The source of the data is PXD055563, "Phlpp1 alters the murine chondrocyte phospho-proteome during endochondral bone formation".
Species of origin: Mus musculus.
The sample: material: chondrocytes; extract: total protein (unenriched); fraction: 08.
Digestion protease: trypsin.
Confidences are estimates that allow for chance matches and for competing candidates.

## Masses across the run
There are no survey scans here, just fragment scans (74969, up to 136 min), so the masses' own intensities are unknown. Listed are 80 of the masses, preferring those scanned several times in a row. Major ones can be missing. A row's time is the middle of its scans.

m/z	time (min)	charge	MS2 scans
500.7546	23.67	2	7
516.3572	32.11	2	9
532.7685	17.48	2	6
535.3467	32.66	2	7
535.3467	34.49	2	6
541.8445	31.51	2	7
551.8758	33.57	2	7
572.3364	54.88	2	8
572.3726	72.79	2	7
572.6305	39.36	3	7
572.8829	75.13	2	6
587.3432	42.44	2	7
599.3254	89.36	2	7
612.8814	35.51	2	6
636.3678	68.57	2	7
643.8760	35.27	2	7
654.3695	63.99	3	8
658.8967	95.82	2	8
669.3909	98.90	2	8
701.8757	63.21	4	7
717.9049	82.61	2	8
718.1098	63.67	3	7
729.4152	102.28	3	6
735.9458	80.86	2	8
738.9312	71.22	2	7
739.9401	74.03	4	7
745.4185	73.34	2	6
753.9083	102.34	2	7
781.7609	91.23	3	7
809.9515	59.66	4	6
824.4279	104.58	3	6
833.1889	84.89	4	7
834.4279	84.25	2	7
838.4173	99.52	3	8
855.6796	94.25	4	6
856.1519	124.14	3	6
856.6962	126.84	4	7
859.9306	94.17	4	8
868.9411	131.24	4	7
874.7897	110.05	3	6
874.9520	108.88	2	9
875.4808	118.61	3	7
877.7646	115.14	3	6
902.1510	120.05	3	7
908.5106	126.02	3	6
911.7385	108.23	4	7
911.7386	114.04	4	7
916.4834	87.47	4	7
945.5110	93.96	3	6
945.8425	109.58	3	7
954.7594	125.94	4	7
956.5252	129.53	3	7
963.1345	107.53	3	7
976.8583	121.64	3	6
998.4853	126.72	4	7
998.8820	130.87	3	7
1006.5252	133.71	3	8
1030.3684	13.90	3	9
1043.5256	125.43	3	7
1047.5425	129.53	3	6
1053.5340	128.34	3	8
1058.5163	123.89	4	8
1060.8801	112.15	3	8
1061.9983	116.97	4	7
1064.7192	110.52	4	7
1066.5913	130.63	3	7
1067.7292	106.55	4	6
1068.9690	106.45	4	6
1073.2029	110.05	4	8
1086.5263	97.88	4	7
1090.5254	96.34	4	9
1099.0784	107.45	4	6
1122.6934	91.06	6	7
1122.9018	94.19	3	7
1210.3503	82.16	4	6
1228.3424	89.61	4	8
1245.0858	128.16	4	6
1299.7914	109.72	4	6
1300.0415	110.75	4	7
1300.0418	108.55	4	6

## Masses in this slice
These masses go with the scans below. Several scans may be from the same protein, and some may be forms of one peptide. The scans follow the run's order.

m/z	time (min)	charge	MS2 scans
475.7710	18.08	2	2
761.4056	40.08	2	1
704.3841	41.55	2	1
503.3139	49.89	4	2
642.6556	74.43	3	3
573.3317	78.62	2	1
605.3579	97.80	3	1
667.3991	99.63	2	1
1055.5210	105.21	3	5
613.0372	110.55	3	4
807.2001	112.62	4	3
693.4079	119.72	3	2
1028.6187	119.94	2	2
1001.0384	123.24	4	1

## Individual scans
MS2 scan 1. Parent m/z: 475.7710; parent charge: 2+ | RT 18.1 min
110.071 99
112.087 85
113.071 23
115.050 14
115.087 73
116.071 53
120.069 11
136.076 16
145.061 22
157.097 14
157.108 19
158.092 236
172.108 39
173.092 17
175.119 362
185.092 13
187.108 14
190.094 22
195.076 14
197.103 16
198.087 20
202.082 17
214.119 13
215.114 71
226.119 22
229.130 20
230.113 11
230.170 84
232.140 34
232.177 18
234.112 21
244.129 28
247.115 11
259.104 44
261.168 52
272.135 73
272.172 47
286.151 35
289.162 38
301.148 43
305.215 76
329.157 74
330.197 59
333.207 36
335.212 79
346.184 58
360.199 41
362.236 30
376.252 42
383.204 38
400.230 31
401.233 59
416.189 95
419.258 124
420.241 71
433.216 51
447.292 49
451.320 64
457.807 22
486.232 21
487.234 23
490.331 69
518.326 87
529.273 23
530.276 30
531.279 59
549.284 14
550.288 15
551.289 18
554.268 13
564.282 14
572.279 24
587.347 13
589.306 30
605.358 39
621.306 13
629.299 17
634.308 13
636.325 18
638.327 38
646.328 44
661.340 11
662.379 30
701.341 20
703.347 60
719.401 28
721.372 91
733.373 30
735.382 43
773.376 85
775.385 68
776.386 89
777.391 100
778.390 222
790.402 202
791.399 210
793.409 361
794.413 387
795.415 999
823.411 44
Assignments: 112.087 -> imm R-NH3; 157.108 -> y1-H2O; 158.092 -> y1-NH3; 175.119 -> y1; 202.082 -> int(SGG); 215.114 -> y2-NH3; 226.119 -> int(GVS-H2O); 232.140 -> y2; 244.129 -> int(GVS); 259.104 -> int(SGGG); 272.135 -> y3-NH3; 286.151 -> y7-H2O^2; 289.162 -> y3; 301.148 -> int(GVSG); 305.215 -> tag ion; 329.157 -> y4-NH3; 346.184 -> y4; 362.236 -> b1; 416.189 -> y5-NH3; 419.258 -> b2; 433.216 -> y5; 490.331 -> a3; 518.326 -> b3; 572.279 -> y7-NH3; 587.347 -> b4-H2O; 589.306 -> y7; 605.358 -> b4; 662.379 -> b5; 719.401 -> b6
Rank 1: [+304.2071]-GGVSGGGR (confidence 99%)

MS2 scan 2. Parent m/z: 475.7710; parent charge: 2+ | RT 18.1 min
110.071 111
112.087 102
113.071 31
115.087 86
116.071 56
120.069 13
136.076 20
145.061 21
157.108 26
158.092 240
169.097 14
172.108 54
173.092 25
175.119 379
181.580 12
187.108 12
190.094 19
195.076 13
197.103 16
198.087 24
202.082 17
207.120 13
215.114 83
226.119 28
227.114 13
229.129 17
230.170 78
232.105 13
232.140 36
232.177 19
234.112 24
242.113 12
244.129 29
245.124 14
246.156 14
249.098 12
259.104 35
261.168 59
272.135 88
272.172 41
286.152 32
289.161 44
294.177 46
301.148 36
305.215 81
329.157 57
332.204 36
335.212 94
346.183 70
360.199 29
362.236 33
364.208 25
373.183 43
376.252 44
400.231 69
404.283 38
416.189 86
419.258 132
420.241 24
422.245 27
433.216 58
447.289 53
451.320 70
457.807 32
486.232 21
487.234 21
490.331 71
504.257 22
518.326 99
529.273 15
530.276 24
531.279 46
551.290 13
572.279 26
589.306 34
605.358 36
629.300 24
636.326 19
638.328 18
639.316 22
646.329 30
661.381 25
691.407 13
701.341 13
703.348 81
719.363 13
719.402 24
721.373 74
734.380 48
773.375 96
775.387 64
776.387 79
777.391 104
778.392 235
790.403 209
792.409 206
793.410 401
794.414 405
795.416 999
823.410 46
The same precursor as scan 1 and at about the same time. The peaks in common include that scan's b4, b6, y1, y2, y3, y4, y5 and y7.
Assignments: 112.087 -> imm R-NH3; 157.108 -> y1-H2O; 158.092 -> y1-NH3; 175.119 -> y1; 202.082 -> int(SGG); 215.114 -> y2-NH3; 226.119 -> int(GVS-H2O); 232.140 -> y2; 244.129 -> int(GVS); 259.104 -> int(SGGG); 272.135 -> y3-NH3; 286.152 -> y7-H2O^2; 289.161 -> y3; 301.148 -> int(GVSG); 305.215 -> tag ion; 329.157 -> y4-NH3; 346.183 -> y4; 362.236 -> b1; 416.189 -> y5-NH3; 419.258 -> b2; 433.216 -> y5; 490.331 -> a3; 518.326 -> b3; 572.279 -> y7-NH3; 589.306 -> y7; 605.358 -> b4; 691.407 -> a6; 719.402 -> b6
Rank 1: [+304.2071]-GGVSGGGR (confidence 99%)

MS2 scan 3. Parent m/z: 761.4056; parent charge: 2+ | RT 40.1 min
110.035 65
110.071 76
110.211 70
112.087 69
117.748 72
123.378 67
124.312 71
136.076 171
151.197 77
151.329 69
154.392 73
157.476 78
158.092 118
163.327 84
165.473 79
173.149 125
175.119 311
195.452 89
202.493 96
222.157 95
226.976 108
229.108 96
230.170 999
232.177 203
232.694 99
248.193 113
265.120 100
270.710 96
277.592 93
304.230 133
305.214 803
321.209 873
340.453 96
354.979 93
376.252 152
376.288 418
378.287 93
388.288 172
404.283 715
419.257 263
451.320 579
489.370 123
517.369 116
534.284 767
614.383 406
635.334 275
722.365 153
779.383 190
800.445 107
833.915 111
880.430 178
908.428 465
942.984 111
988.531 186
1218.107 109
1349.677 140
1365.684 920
Assignments: 136.076 -> imm Y; 305.214 -> tag ion; 419.257 -> b1; 451.320 -> y1; 534.284 -> b2; 614.383 -> y2; 635.334 -> b3; 722.365 -> b4; 779.383 -> b5; 800.445 -> y4; 880.430 -> a6; 908.428 -> b6; 988.531 -> y6
Rank 1: [+304.2071]-NDTSGEYK[+304.2071] (confidence 99%)

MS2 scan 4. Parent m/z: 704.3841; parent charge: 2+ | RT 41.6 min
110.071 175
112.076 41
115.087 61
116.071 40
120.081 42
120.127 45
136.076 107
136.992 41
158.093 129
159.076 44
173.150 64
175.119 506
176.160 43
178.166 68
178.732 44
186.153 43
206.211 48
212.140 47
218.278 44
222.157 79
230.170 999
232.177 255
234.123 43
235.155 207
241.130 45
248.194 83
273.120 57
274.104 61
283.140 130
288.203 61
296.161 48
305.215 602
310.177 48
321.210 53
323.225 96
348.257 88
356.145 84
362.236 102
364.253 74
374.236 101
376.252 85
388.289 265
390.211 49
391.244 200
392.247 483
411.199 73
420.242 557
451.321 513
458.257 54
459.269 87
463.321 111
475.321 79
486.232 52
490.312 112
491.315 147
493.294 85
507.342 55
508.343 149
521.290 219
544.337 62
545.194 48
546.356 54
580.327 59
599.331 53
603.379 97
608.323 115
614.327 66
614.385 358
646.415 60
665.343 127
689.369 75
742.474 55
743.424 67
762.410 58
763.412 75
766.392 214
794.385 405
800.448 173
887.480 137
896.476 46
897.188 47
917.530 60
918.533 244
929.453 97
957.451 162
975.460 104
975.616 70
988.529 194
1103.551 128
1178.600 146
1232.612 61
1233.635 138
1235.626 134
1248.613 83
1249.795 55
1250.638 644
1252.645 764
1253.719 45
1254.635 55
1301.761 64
Compared with scan 3, this peptide measures about 114.04 Da lighter. Shared peaks include that scan's y1, y2, y4 and y6. Moved by the same mass: that scan's b2 to 420.242 (b1 here), b3 to 521.290 (b2 here), b4 to 608.323 (b3 here), b5 to 665.343 (b4 here), b6 to 794.385 (b5 here).
Assignments: 136.076 -> imm Y; 274.104 -> int(SGE); 305.215 -> tag ion; 392.247 -> a1; 420.242 -> b1; 451.321 -> y1; 493.294 -> a2; 521.290 -> b2; 580.327 -> a3; 608.323 -> b3; 614.385 -> y2; 665.343 -> b4; 743.424 -> y3; 766.392 -> a5; 794.385 -> b5; 800.448 -> y4; 887.480 -> y5; 929.453 -> a6; 957.451 -> b6; 988.529 -> y6
Rank 1: [+304.2071]-DTSGEYK[+304.2071] (confidence 99%)

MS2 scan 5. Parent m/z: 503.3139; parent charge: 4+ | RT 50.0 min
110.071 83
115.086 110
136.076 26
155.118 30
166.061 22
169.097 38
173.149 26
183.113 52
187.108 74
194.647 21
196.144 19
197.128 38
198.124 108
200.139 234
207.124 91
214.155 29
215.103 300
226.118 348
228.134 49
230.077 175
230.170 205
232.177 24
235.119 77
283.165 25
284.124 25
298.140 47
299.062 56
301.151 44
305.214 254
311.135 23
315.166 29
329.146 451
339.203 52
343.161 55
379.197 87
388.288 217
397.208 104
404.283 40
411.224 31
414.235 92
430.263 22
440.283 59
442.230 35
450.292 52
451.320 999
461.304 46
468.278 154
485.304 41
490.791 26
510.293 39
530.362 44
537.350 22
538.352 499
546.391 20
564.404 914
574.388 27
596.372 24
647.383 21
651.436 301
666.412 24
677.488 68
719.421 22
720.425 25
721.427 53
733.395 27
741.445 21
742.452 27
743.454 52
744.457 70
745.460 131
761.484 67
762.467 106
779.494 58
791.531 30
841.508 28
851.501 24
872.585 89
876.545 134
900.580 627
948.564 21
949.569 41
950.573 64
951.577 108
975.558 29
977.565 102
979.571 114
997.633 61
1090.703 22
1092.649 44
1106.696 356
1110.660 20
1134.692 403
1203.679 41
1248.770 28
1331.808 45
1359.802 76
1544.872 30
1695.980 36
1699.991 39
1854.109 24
Assignments: 110.071 -> imm H; 136.076 -> imm Y; 305.214 -> tag ion; 339.203 -> int(PQI); 430.263 -> y5-NH3^2; 440.283 -> a1; 451.320 -> y1; 468.278 -> b1; 538.352 -> y2; 651.436 -> y3; 761.484 -> y4-H2O; 762.467 -> y4-NH3; 779.494 -> y4; 872.585 -> a2; 876.545 -> y5; 900.580 -> b2; 997.633 -> b3; 1092.649 -> y7-H2O; 1106.696 -> a4; 1110.660 -> y7; 1134.692 -> b4; 1331.808 -> a6; 1359.802 -> b6
Rank 1: [+304.2071]-YK[+304.2071]PHPQISK[+304.2071] (confidence 99%)

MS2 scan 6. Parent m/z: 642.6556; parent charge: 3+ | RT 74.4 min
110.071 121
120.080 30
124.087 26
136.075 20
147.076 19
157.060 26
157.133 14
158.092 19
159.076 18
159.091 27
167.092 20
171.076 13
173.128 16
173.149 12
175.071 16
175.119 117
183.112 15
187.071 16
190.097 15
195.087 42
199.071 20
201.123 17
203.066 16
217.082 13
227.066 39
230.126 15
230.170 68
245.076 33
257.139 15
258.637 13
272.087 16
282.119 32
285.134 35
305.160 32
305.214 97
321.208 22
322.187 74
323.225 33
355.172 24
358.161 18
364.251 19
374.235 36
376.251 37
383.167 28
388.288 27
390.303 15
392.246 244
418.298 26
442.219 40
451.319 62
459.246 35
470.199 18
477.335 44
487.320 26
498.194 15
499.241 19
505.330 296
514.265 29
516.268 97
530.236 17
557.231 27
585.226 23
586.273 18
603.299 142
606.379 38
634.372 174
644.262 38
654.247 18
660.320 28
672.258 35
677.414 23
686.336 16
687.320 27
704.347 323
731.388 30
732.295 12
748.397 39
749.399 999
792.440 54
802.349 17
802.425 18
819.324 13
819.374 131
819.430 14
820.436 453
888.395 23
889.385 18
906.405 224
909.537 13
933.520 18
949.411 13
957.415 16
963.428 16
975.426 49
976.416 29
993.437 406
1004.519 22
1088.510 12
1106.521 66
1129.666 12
Assignments: 110.071 -> imm H; 120.080 -> imm F; 147.076 -> int(SS-CO); 157.060 -> int(SS-H2O); 158.092 -> y1-NH3; 159.076 -> int(DA-CO); 167.092 -> int(GH-CO); 173.128 -> int(LS-CO); 175.071 -> int(SS); 175.119 -> y1; 183.112 -> int(LS-H2O); 187.071 -> int(DA); 195.087 -> int(GH); 199.071 -> int(DT-H2O); 201.123 -> int(LS); 203.066 -> int(SD); 217.082 -> int(DT); 227.066 -> int(ED-H2O); 230.126 -> y3^2; 245.076 -> int(ED); 257.139 -> int(HF-CO); 258.637 -> y4^2; 282.119 -> int(SGH); 285.134 -> int(HF); 305.160 -> y2-NH3; 305.214 -> tag ion; 322.187 -> y2; 358.161 -> int(LED); 364.251 -> a1; 383.167 -> int(TSGH); 392.246 -> b1; 442.219 -> y3-NH3; 459.246 -> y3; 477.335 -> a2; 487.320 -> b2-H2O; 499.241 -> y4-NH3; 505.330 -> b2; 516.268 -> y4; 586.273 -> y5-NH3; 603.299 -> y5; 606.379 -> a3; 634.372 -> b3; 686.336 -> y6-H2O; 687.320 -> y6-NH3; 704.347 -> y6; 731.388 -> b4-H2O; 749.399 -> b4; 792.440 -> a5; 802.349 -> y7-NH3; 802.425 -> b5-H2O; 819.374 -> y7; 820.436 -> b5; 888.395 -> y8-H2O; 889.385 -> y8-NH3; 906.405 -> y8; 933.520 -> b6; 975.426 -> y9-H2O; 976.416 -> y9-NH3; 993.437 -> y9; 1088.510 -> y10-H2O; 1106.521 -> y10
Rank 1: [+304.2071]-SLEDALSSDTSGHFR (confidence 99%)

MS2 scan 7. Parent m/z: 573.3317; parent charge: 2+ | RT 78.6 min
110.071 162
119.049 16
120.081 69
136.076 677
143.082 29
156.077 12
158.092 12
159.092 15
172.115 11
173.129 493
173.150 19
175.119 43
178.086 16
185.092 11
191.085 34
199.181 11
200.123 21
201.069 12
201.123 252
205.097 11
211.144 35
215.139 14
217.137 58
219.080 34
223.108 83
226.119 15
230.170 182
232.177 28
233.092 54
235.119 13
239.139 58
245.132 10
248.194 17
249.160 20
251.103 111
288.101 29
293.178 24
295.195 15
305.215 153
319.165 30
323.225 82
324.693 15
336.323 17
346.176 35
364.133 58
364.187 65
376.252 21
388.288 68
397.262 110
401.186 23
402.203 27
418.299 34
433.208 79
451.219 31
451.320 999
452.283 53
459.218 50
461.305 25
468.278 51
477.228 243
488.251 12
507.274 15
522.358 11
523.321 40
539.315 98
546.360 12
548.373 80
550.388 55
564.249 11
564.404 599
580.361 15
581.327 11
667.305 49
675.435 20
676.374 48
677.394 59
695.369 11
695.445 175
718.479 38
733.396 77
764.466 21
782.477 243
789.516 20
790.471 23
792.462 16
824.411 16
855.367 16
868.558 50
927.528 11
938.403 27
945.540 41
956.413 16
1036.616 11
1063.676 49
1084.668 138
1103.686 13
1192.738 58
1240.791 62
Assignments: 136.076 -> imm Y; 173.129 -> a2; 191.085 -> int(SM-CO); 201.069 -> int(SM-H2O); 201.123 -> b2; 217.137 -> int(MI-CO); 219.080 -> int(SM); 223.108 -> int(YS-CO); 233.092 -> int(YS-H2O); 245.132 -> int(MI); 251.103 -> int(YS); 305.215 -> tag ion; 346.176 -> b3-H2O; 364.187 -> b3; 433.208 -> b4-H2O; 451.219 -> b4; 451.320 -> y1; 564.249 -> b5-H2O; 564.404 -> y2; 695.445 -> y3; 764.466 -> y4-H2O; 782.477 -> y4; 927.528 -> y5-H2O; 945.540 -> y5
Rank 1: SLYSMIK[+304.2071] (confidence 98%)

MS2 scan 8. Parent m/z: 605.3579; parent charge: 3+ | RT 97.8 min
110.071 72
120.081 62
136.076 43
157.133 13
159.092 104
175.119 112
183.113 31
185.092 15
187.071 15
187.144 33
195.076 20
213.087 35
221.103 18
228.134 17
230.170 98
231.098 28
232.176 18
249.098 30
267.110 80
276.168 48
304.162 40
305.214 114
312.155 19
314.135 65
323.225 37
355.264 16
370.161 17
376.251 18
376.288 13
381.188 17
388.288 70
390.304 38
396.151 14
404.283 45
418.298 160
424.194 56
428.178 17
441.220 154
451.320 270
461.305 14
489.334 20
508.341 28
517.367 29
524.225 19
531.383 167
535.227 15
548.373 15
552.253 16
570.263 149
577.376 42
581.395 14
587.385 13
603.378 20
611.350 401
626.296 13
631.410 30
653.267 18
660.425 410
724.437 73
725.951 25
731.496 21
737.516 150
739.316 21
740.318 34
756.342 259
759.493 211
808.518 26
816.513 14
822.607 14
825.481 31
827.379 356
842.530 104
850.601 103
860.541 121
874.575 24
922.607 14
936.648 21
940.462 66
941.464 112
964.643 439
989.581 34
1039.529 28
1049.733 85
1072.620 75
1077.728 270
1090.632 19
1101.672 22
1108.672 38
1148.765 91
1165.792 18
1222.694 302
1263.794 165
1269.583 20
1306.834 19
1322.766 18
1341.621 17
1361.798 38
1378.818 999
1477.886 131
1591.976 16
Assignments: 305.214 -> tag ion; 390.304 -> a1; 418.298 -> b1; 451.320 -> y1; 531.383 -> b2; 611.350 -> y2; 660.425 -> b3; 724.437 -> y3; 731.496 -> a4; 759.493 -> b4; 825.481 -> y4; 842.530 -> b5-H2O; 860.541 -> b5; 989.581 -> b6; 1072.620 -> b7-H2O; 1090.632 -> b7
Rank 1: [+304.2071]-LIEVTETIC[+57.0215]K[+304.2071] (confidence 99%)

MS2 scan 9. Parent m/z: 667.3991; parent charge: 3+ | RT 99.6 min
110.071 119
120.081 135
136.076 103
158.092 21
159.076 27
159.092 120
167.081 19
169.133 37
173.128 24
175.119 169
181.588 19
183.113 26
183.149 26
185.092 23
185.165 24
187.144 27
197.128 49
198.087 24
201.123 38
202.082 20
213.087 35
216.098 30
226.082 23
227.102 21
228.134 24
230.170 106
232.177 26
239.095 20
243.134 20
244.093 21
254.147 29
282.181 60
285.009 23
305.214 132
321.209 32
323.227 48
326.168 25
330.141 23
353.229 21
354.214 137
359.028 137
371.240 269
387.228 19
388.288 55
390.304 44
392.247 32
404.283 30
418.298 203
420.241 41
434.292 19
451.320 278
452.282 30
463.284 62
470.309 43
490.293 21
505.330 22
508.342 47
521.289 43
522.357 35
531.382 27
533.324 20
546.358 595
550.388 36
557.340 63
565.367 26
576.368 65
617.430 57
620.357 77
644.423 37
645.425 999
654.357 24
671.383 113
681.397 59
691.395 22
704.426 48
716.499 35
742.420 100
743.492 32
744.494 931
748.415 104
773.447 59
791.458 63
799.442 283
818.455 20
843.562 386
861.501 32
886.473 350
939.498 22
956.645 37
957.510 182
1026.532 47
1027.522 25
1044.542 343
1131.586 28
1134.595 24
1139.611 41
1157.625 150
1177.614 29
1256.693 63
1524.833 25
Assignments: 158.092 -> y1-NH3; 159.076 -> int(SA); 169.133 -> int(VP-CO); 173.128 -> int(LS-CO); 175.119 -> y1; 183.113 -> int(LS-H2O); 197.128 -> int(VP); 198.087 -> int(ASG-H2O); 201.123 -> int(LS); 202.082 -> int(NS); 216.098 -> int(ASG); 228.134 -> int(QV); 305.214 -> tag ion; 330.141 -> int(SGAN); 353.229 -> y3-H2O; 354.214 -> y3-NH3; 371.240 -> y3; 390.304 -> a1; 418.298 -> b1; 470.309 -> y4; 546.358 -> b2; 557.340 -> y5; 617.430 -> a3; 645.425 -> b3; 654.357 -> y6-NH3; 671.383 -> y6; 716.499 -> a4; 742.420 -> y7; 744.494 -> b4; 799.442 -> y8; 843.562 -> b5; 886.473 -> y9; 939.498 -> y10-H2O; 956.645 -> b6; 957.510 -> y10; 1026.532 -> y11-H2O; 1027.522 -> y11-NH3; 1044.542 -> y11; 1139.611 -> y12-H2O; 1157.625 -> y12; 1256.693 -> y13
Rank 1: [+304.2071]-IQVVVLSASGANSVPVR (confidence 99%)

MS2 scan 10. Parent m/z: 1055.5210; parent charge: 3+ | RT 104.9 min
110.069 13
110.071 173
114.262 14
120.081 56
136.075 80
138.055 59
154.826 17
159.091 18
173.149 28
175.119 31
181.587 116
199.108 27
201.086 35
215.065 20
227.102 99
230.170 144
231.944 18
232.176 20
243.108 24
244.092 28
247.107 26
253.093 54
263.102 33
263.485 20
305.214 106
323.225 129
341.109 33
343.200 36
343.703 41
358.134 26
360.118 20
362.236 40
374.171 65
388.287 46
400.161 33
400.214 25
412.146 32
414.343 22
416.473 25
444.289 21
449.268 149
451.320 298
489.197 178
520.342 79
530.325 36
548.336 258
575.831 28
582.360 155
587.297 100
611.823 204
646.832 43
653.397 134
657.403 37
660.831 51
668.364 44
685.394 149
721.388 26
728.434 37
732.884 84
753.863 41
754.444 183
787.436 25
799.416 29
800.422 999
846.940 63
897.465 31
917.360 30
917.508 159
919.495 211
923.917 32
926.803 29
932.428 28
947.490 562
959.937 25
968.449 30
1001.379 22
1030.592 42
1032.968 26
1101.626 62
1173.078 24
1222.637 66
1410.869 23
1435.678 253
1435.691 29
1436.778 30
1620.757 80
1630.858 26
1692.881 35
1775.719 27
Assignments: 110.071 -> imm H; 120.081 -> imm F; 136.075 -> imm Y; 199.108 -> int(PE-CO); 201.086 -> int(AE); 227.102 -> int(PE); 243.108 -> int(NQ); 244.092 -> int(QD); 253.093 -> int(HD); 263.102 -> int(DF); 305.214 -> tag ion; 343.200 -> b4^2; 358.134 -> int(NQD); 362.236 -> b1; 374.171 -> int(FPE); 400.161 -> int(HDF); 449.268 -> b2; 451.320 -> y1; 489.197 -> int(DFPE); 520.342 -> a3; 530.325 -> b3-H2O; 548.336 -> b3; 582.360 -> y2; 587.297 -> b8^2; 653.397 -> y3; 657.403 -> a4; 660.831 -> b9^2; 685.394 -> b4; 753.863 -> b11^2; 754.444 -> y4; 800.422 -> b5; 917.508 -> y5; 919.495 -> a6; 923.917 -> b14-NH3^2; 932.428 -> b14^2; 947.490 -> b6; 1030.592 -> y6; 1101.626 -> y7; 1435.678 -> b10; 1620.757 -> b12
Rank 1: [+304.2071]-GSVHDFPEFDANQDAEALYTAMK[+304.2071] (confidence 99%)

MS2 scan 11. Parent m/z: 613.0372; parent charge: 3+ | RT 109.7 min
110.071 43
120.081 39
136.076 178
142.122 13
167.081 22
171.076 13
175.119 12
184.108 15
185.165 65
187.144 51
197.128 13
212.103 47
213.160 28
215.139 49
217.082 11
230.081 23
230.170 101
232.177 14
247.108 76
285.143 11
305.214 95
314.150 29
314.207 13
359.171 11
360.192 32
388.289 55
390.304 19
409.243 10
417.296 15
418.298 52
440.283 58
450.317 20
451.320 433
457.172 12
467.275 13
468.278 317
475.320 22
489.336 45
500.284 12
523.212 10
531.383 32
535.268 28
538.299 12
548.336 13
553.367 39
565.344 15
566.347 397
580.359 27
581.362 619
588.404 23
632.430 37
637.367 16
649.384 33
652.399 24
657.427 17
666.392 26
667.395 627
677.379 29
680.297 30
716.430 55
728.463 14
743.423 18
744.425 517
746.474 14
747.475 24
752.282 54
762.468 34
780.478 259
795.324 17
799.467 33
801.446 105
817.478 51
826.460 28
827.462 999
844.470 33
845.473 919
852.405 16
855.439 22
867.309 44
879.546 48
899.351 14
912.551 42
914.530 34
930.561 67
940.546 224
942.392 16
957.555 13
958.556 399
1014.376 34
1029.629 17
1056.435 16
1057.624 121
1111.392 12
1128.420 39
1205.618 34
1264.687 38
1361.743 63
Assignments: 136.076 -> imm Y; 185.165 -> int(LV-CO); 187.144 -> int(TL-CO); 197.128 -> int(TL-H2O); 213.160 -> int(LV); 215.139 -> int(TL); 217.082 -> int(TD); 305.214 -> tag ion; 314.207 -> int(TLV); 451.320 -> y1; 468.278 -> b1; 548.336 -> y2-H2O; 553.367 -> a2; 566.347 -> y2; 581.362 -> b2; 649.384 -> y3-H2O; 667.395 -> y3; 716.430 -> a3; 744.425 -> b3; 762.468 -> y4-H2O; 780.478 -> y4; 817.478 -> a4; 827.462 -> b4-H2O; 845.473 -> b4; 879.546 -> y5; 930.561 -> a5; 940.546 -> b5-H2O; 958.556 -> b5; 1029.629 -> a6; 1057.624 -> b6
Rank 1: [+304.2071]-YLYTLVITDK[+304.2071] (confidence 99%)

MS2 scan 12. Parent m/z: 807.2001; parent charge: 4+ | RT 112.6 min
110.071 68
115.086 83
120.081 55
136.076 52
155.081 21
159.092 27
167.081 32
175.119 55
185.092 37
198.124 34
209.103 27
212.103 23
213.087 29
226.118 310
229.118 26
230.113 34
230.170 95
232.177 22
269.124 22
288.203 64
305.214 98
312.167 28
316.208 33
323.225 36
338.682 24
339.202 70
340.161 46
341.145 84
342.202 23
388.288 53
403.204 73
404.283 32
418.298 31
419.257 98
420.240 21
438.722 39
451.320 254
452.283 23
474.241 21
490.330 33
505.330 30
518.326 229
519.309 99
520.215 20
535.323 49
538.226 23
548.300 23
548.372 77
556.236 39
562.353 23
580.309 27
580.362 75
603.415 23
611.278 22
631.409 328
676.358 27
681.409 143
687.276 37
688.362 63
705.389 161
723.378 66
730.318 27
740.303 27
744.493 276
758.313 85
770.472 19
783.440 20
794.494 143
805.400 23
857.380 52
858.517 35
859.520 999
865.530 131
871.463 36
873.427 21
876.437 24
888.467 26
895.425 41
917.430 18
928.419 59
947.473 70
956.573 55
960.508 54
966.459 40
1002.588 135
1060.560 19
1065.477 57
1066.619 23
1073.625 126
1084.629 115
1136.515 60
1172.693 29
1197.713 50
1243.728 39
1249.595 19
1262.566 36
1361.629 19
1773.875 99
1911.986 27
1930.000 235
Assignments: 110.071 -> imm H; 155.081 -> int(PG); 185.092 -> int(DP-CO); 198.124 -> int(PQ-CO); 209.103 -> int(AH); 212.103 -> int(PGG); 213.087 -> int(DP); 226.118 -> int(PQ); 229.118 -> int(LD); 269.124 -> int(PGGG); 305.214 -> tag ion; 339.202 -> int(PQL); 340.161 -> int(PGGGA); 341.145 -> int(DPQ); 342.202 -> int(LLD); 419.257 -> b1; 451.320 -> y1; 490.330 -> a2; 518.326 -> b2; 535.323 -> int(PQLVP); 562.353 -> y2-H2O; 580.362 -> y2; 603.415 -> a3; 631.409 -> b3; 681.409 -> y3; 744.493 -> b4; 794.494 -> y4; 859.520 -> b5; 865.530 -> y5; 888.467 -> y15^2; 956.573 -> b6; 1002.588 -> y6; 1066.619 -> b7-H2O; 1073.625 -> y7; 1084.629 -> b7; 1172.693 -> y8; 1197.713 -> b8; 1243.728 -> y9; 1911.986 -> y17-H2O; 1930.000 -> y17
Rank 1: [+304.2071]-NVLLDPQLVPGGGASEMAVAHALTEK[+304.2071] (confidence 99%)

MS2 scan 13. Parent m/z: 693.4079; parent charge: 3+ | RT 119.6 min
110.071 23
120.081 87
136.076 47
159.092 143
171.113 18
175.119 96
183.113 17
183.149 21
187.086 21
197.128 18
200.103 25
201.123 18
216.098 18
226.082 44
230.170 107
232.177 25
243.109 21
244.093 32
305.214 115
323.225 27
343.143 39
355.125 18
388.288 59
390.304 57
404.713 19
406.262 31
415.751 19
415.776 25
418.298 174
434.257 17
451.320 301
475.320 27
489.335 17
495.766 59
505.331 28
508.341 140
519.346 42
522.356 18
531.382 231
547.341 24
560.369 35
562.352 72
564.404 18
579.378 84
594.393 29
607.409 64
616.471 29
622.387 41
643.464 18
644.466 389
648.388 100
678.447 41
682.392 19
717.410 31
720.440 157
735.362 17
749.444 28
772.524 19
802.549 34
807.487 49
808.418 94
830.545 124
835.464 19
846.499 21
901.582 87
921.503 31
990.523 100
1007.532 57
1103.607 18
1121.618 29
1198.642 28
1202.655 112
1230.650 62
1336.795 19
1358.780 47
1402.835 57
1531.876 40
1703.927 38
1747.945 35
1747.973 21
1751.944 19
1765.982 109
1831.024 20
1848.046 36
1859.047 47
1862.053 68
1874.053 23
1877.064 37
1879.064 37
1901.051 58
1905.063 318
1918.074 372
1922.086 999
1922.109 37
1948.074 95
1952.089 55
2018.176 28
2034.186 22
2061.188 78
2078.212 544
Assignments: none made
Rank 1: unassigned

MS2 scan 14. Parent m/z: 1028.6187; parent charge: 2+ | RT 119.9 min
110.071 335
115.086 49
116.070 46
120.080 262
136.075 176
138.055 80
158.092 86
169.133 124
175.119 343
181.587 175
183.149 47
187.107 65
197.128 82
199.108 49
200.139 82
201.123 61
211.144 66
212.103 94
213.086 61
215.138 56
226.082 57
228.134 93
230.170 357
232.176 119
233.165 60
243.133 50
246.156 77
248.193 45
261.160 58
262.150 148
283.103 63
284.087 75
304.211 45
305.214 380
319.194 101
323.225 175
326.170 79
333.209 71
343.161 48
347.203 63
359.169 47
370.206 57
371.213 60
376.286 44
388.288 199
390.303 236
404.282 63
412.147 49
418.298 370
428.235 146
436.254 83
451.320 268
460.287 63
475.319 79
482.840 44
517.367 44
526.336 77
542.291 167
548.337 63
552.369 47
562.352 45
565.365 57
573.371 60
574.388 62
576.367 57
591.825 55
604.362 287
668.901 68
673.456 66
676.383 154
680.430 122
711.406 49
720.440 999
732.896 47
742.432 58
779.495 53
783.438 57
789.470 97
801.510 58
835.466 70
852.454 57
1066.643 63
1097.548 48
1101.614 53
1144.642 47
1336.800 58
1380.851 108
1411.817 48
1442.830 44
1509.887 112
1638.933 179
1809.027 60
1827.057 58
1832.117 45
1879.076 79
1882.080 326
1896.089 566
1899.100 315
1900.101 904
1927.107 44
Assignments: 120.080 -> imm F; 158.092 -> y1-NH3; 175.119 -> y1; 246.156 -> y2; 305.214 -> tag ion; 347.203 -> y3; 390.303 -> a1; 418.298 -> b1; 460.287 -> y4; 573.371 -> y5; 668.901 -> b6^2; 676.383 -> b3; 720.440 -> y6; 742.432 -> b7^2; 789.470 -> b4; 835.466 -> y7; 1336.800 -> b6; 1380.851 -> y9; 1509.887 -> y10; 1638.933 -> y11
Rank 1: [+304.2071]-IEEIK[+304.2071]DFLLTAR (confidence 99%)

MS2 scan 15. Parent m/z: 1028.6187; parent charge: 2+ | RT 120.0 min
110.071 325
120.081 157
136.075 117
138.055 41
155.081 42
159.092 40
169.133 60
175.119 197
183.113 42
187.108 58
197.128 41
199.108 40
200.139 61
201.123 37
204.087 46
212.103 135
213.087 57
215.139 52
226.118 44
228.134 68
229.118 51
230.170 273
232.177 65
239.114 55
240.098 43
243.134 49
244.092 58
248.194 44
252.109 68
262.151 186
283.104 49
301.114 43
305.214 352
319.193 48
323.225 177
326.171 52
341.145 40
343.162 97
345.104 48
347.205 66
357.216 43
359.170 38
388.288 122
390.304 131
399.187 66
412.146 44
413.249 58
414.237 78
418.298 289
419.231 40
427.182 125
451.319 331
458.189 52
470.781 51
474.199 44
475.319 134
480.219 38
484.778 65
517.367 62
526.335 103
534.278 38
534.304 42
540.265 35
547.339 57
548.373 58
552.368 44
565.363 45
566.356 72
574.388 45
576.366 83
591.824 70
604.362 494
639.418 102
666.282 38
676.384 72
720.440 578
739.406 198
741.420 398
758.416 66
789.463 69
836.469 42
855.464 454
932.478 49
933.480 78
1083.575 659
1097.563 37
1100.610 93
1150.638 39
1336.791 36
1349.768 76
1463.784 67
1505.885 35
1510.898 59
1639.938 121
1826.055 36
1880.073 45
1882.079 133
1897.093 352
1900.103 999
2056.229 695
The same precursor as scan 14 and at about the same time. The peaks in common include that scan's b1, b3, b4, b6, y1, y3 and y6.
Assignments: 120.081 -> imm F; 175.119 -> y1; 305.214 -> tag ion; 347.205 -> y3; 390.304 -> a1; 418.298 -> b1; 547.339 -> b2; 676.384 -> b3; 720.440 -> y6; 789.463 -> b4; 1336.791 -> b6; 2056.229 -> p
Rank 1: [+304.2071]-IEEIK[+304.2071]DFLLTAR (confidence 90%)

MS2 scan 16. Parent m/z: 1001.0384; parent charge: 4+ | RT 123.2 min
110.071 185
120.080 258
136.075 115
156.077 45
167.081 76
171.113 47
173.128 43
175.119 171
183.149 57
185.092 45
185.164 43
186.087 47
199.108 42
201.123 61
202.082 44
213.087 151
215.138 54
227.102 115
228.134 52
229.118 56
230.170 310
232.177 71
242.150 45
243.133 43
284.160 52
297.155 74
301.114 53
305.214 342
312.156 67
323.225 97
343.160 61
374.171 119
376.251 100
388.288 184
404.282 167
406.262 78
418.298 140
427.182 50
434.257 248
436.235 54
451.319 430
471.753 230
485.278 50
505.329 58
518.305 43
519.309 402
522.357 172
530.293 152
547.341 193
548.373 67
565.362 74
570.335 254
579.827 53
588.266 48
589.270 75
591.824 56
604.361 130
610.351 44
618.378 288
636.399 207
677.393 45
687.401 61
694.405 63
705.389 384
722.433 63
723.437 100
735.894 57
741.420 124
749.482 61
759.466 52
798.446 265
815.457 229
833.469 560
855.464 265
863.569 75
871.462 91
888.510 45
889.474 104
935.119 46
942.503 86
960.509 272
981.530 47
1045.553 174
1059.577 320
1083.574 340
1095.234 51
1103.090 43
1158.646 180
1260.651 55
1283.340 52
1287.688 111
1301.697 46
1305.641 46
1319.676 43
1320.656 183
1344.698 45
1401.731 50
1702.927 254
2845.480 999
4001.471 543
Assignments: 110.071 -> imm H; 120.080 -> imm F; 297.155 -> int(AQP); 305.214 -> tag ion; 406.262 -> a1; 434.257 -> b1; 451.319 -> y1; 547.341 -> b2; 687.401 -> b4-H2O; 815.457 -> b5-H2O; 833.469 -> b5; 1344.698 -> y21-NH3^2
Rank 1: [+304.2071]-ELSAQPEVHRFALPVLHGFITM[+15.9949]HSC[+57.0215]SINGK[+304.2071] via the M+1 peak (confidence 30%); or [+304.2071]-ELSAQPEVHRFALPVLHGFITMH[+15.9949]SC[+57.0215]SINGK[+304.2071] via the M+1 peak (confidence 5%); or [+304.2071]-ELSAQPEVHRFALP[+15.9949]VLHGFITMHSC[+57.0215]SINGK[+304.2071] via the M+1 peak (confidence 5%); or [+304.2071]-ELSAQPEVH[+15.9949]RFALPVLHGFITMHSC[+57.0215]SINGK[+304.2071] via the M+1 peak (confidence 5%); or something unlisted (confidence 55%)
The peaks do not settle the modification site.

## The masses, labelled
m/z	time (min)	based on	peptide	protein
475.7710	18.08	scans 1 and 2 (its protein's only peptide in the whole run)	[+304.2071]-GGVSGGGR	Amotl2 (rests on one peptide)
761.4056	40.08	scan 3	[+304.2071]-NDTSGEYK[+304.2071]	Anxa6
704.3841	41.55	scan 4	[+304.2071]-DTSGEYK[+304.2071]	Anxa6
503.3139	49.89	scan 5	[+304.2071]-YK[+304.2071]PHPQISK[+304.2071]	Sacm1l
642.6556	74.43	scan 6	[+304.2071]-SLEDALSSDTSGHFR	Anxa6
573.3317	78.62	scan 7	SLYSMIK[+304.2071]	Anxa6 (or a close relative)
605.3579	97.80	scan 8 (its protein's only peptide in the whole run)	[+304.2071]-LIEVTETIC[+57.0215]K[+304.2071]	Cnpy3 (rests on one peptide)
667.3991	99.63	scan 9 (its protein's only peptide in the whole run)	[+304.2071]-IQVVVLSASGANSVPVR	Hspg2 (rests on one peptide)
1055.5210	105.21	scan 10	[+304.2071]-GSVHDFPEFDANQDAEALYTAMK[+304.2071]	Anxa6
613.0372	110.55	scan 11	[+304.2071]-YLYTLVITDK[+304.2071]	Rpl38
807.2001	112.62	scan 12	[+304.2071]-NVLLDPQLVPGGGASEMAVAHALTEK[+304.2071]	Cct3
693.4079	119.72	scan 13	unassigned	-
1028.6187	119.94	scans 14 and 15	[+304.2071]-IEEIK[+304.2071]DFLLTAR	Rpl38
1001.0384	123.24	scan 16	[+304.2071]-ELSAQPEVHRFALPVLHGFITM[+15.9949]HSC[+57.0215]SINGK[+304.2071] via the M+1 peak (only a guess)	Sacm1l, if the peptide is right

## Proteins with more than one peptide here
- Scans 3, 4, 6, 7 and 10: 5 peptides of Annexin A6 (Anxa6, P14824). These scans cover residues 12-34, 300-314 and 484-498 of its 673 residues. 1 of the peptides could also come from a close relative.
- Scans 11, 14 and 15: 2 peptides of Large ribosomal subunit protein eL38 (Rpl38, Q9JJI8). These scans cover residues 5-16 and 41-50 of its 70 residues.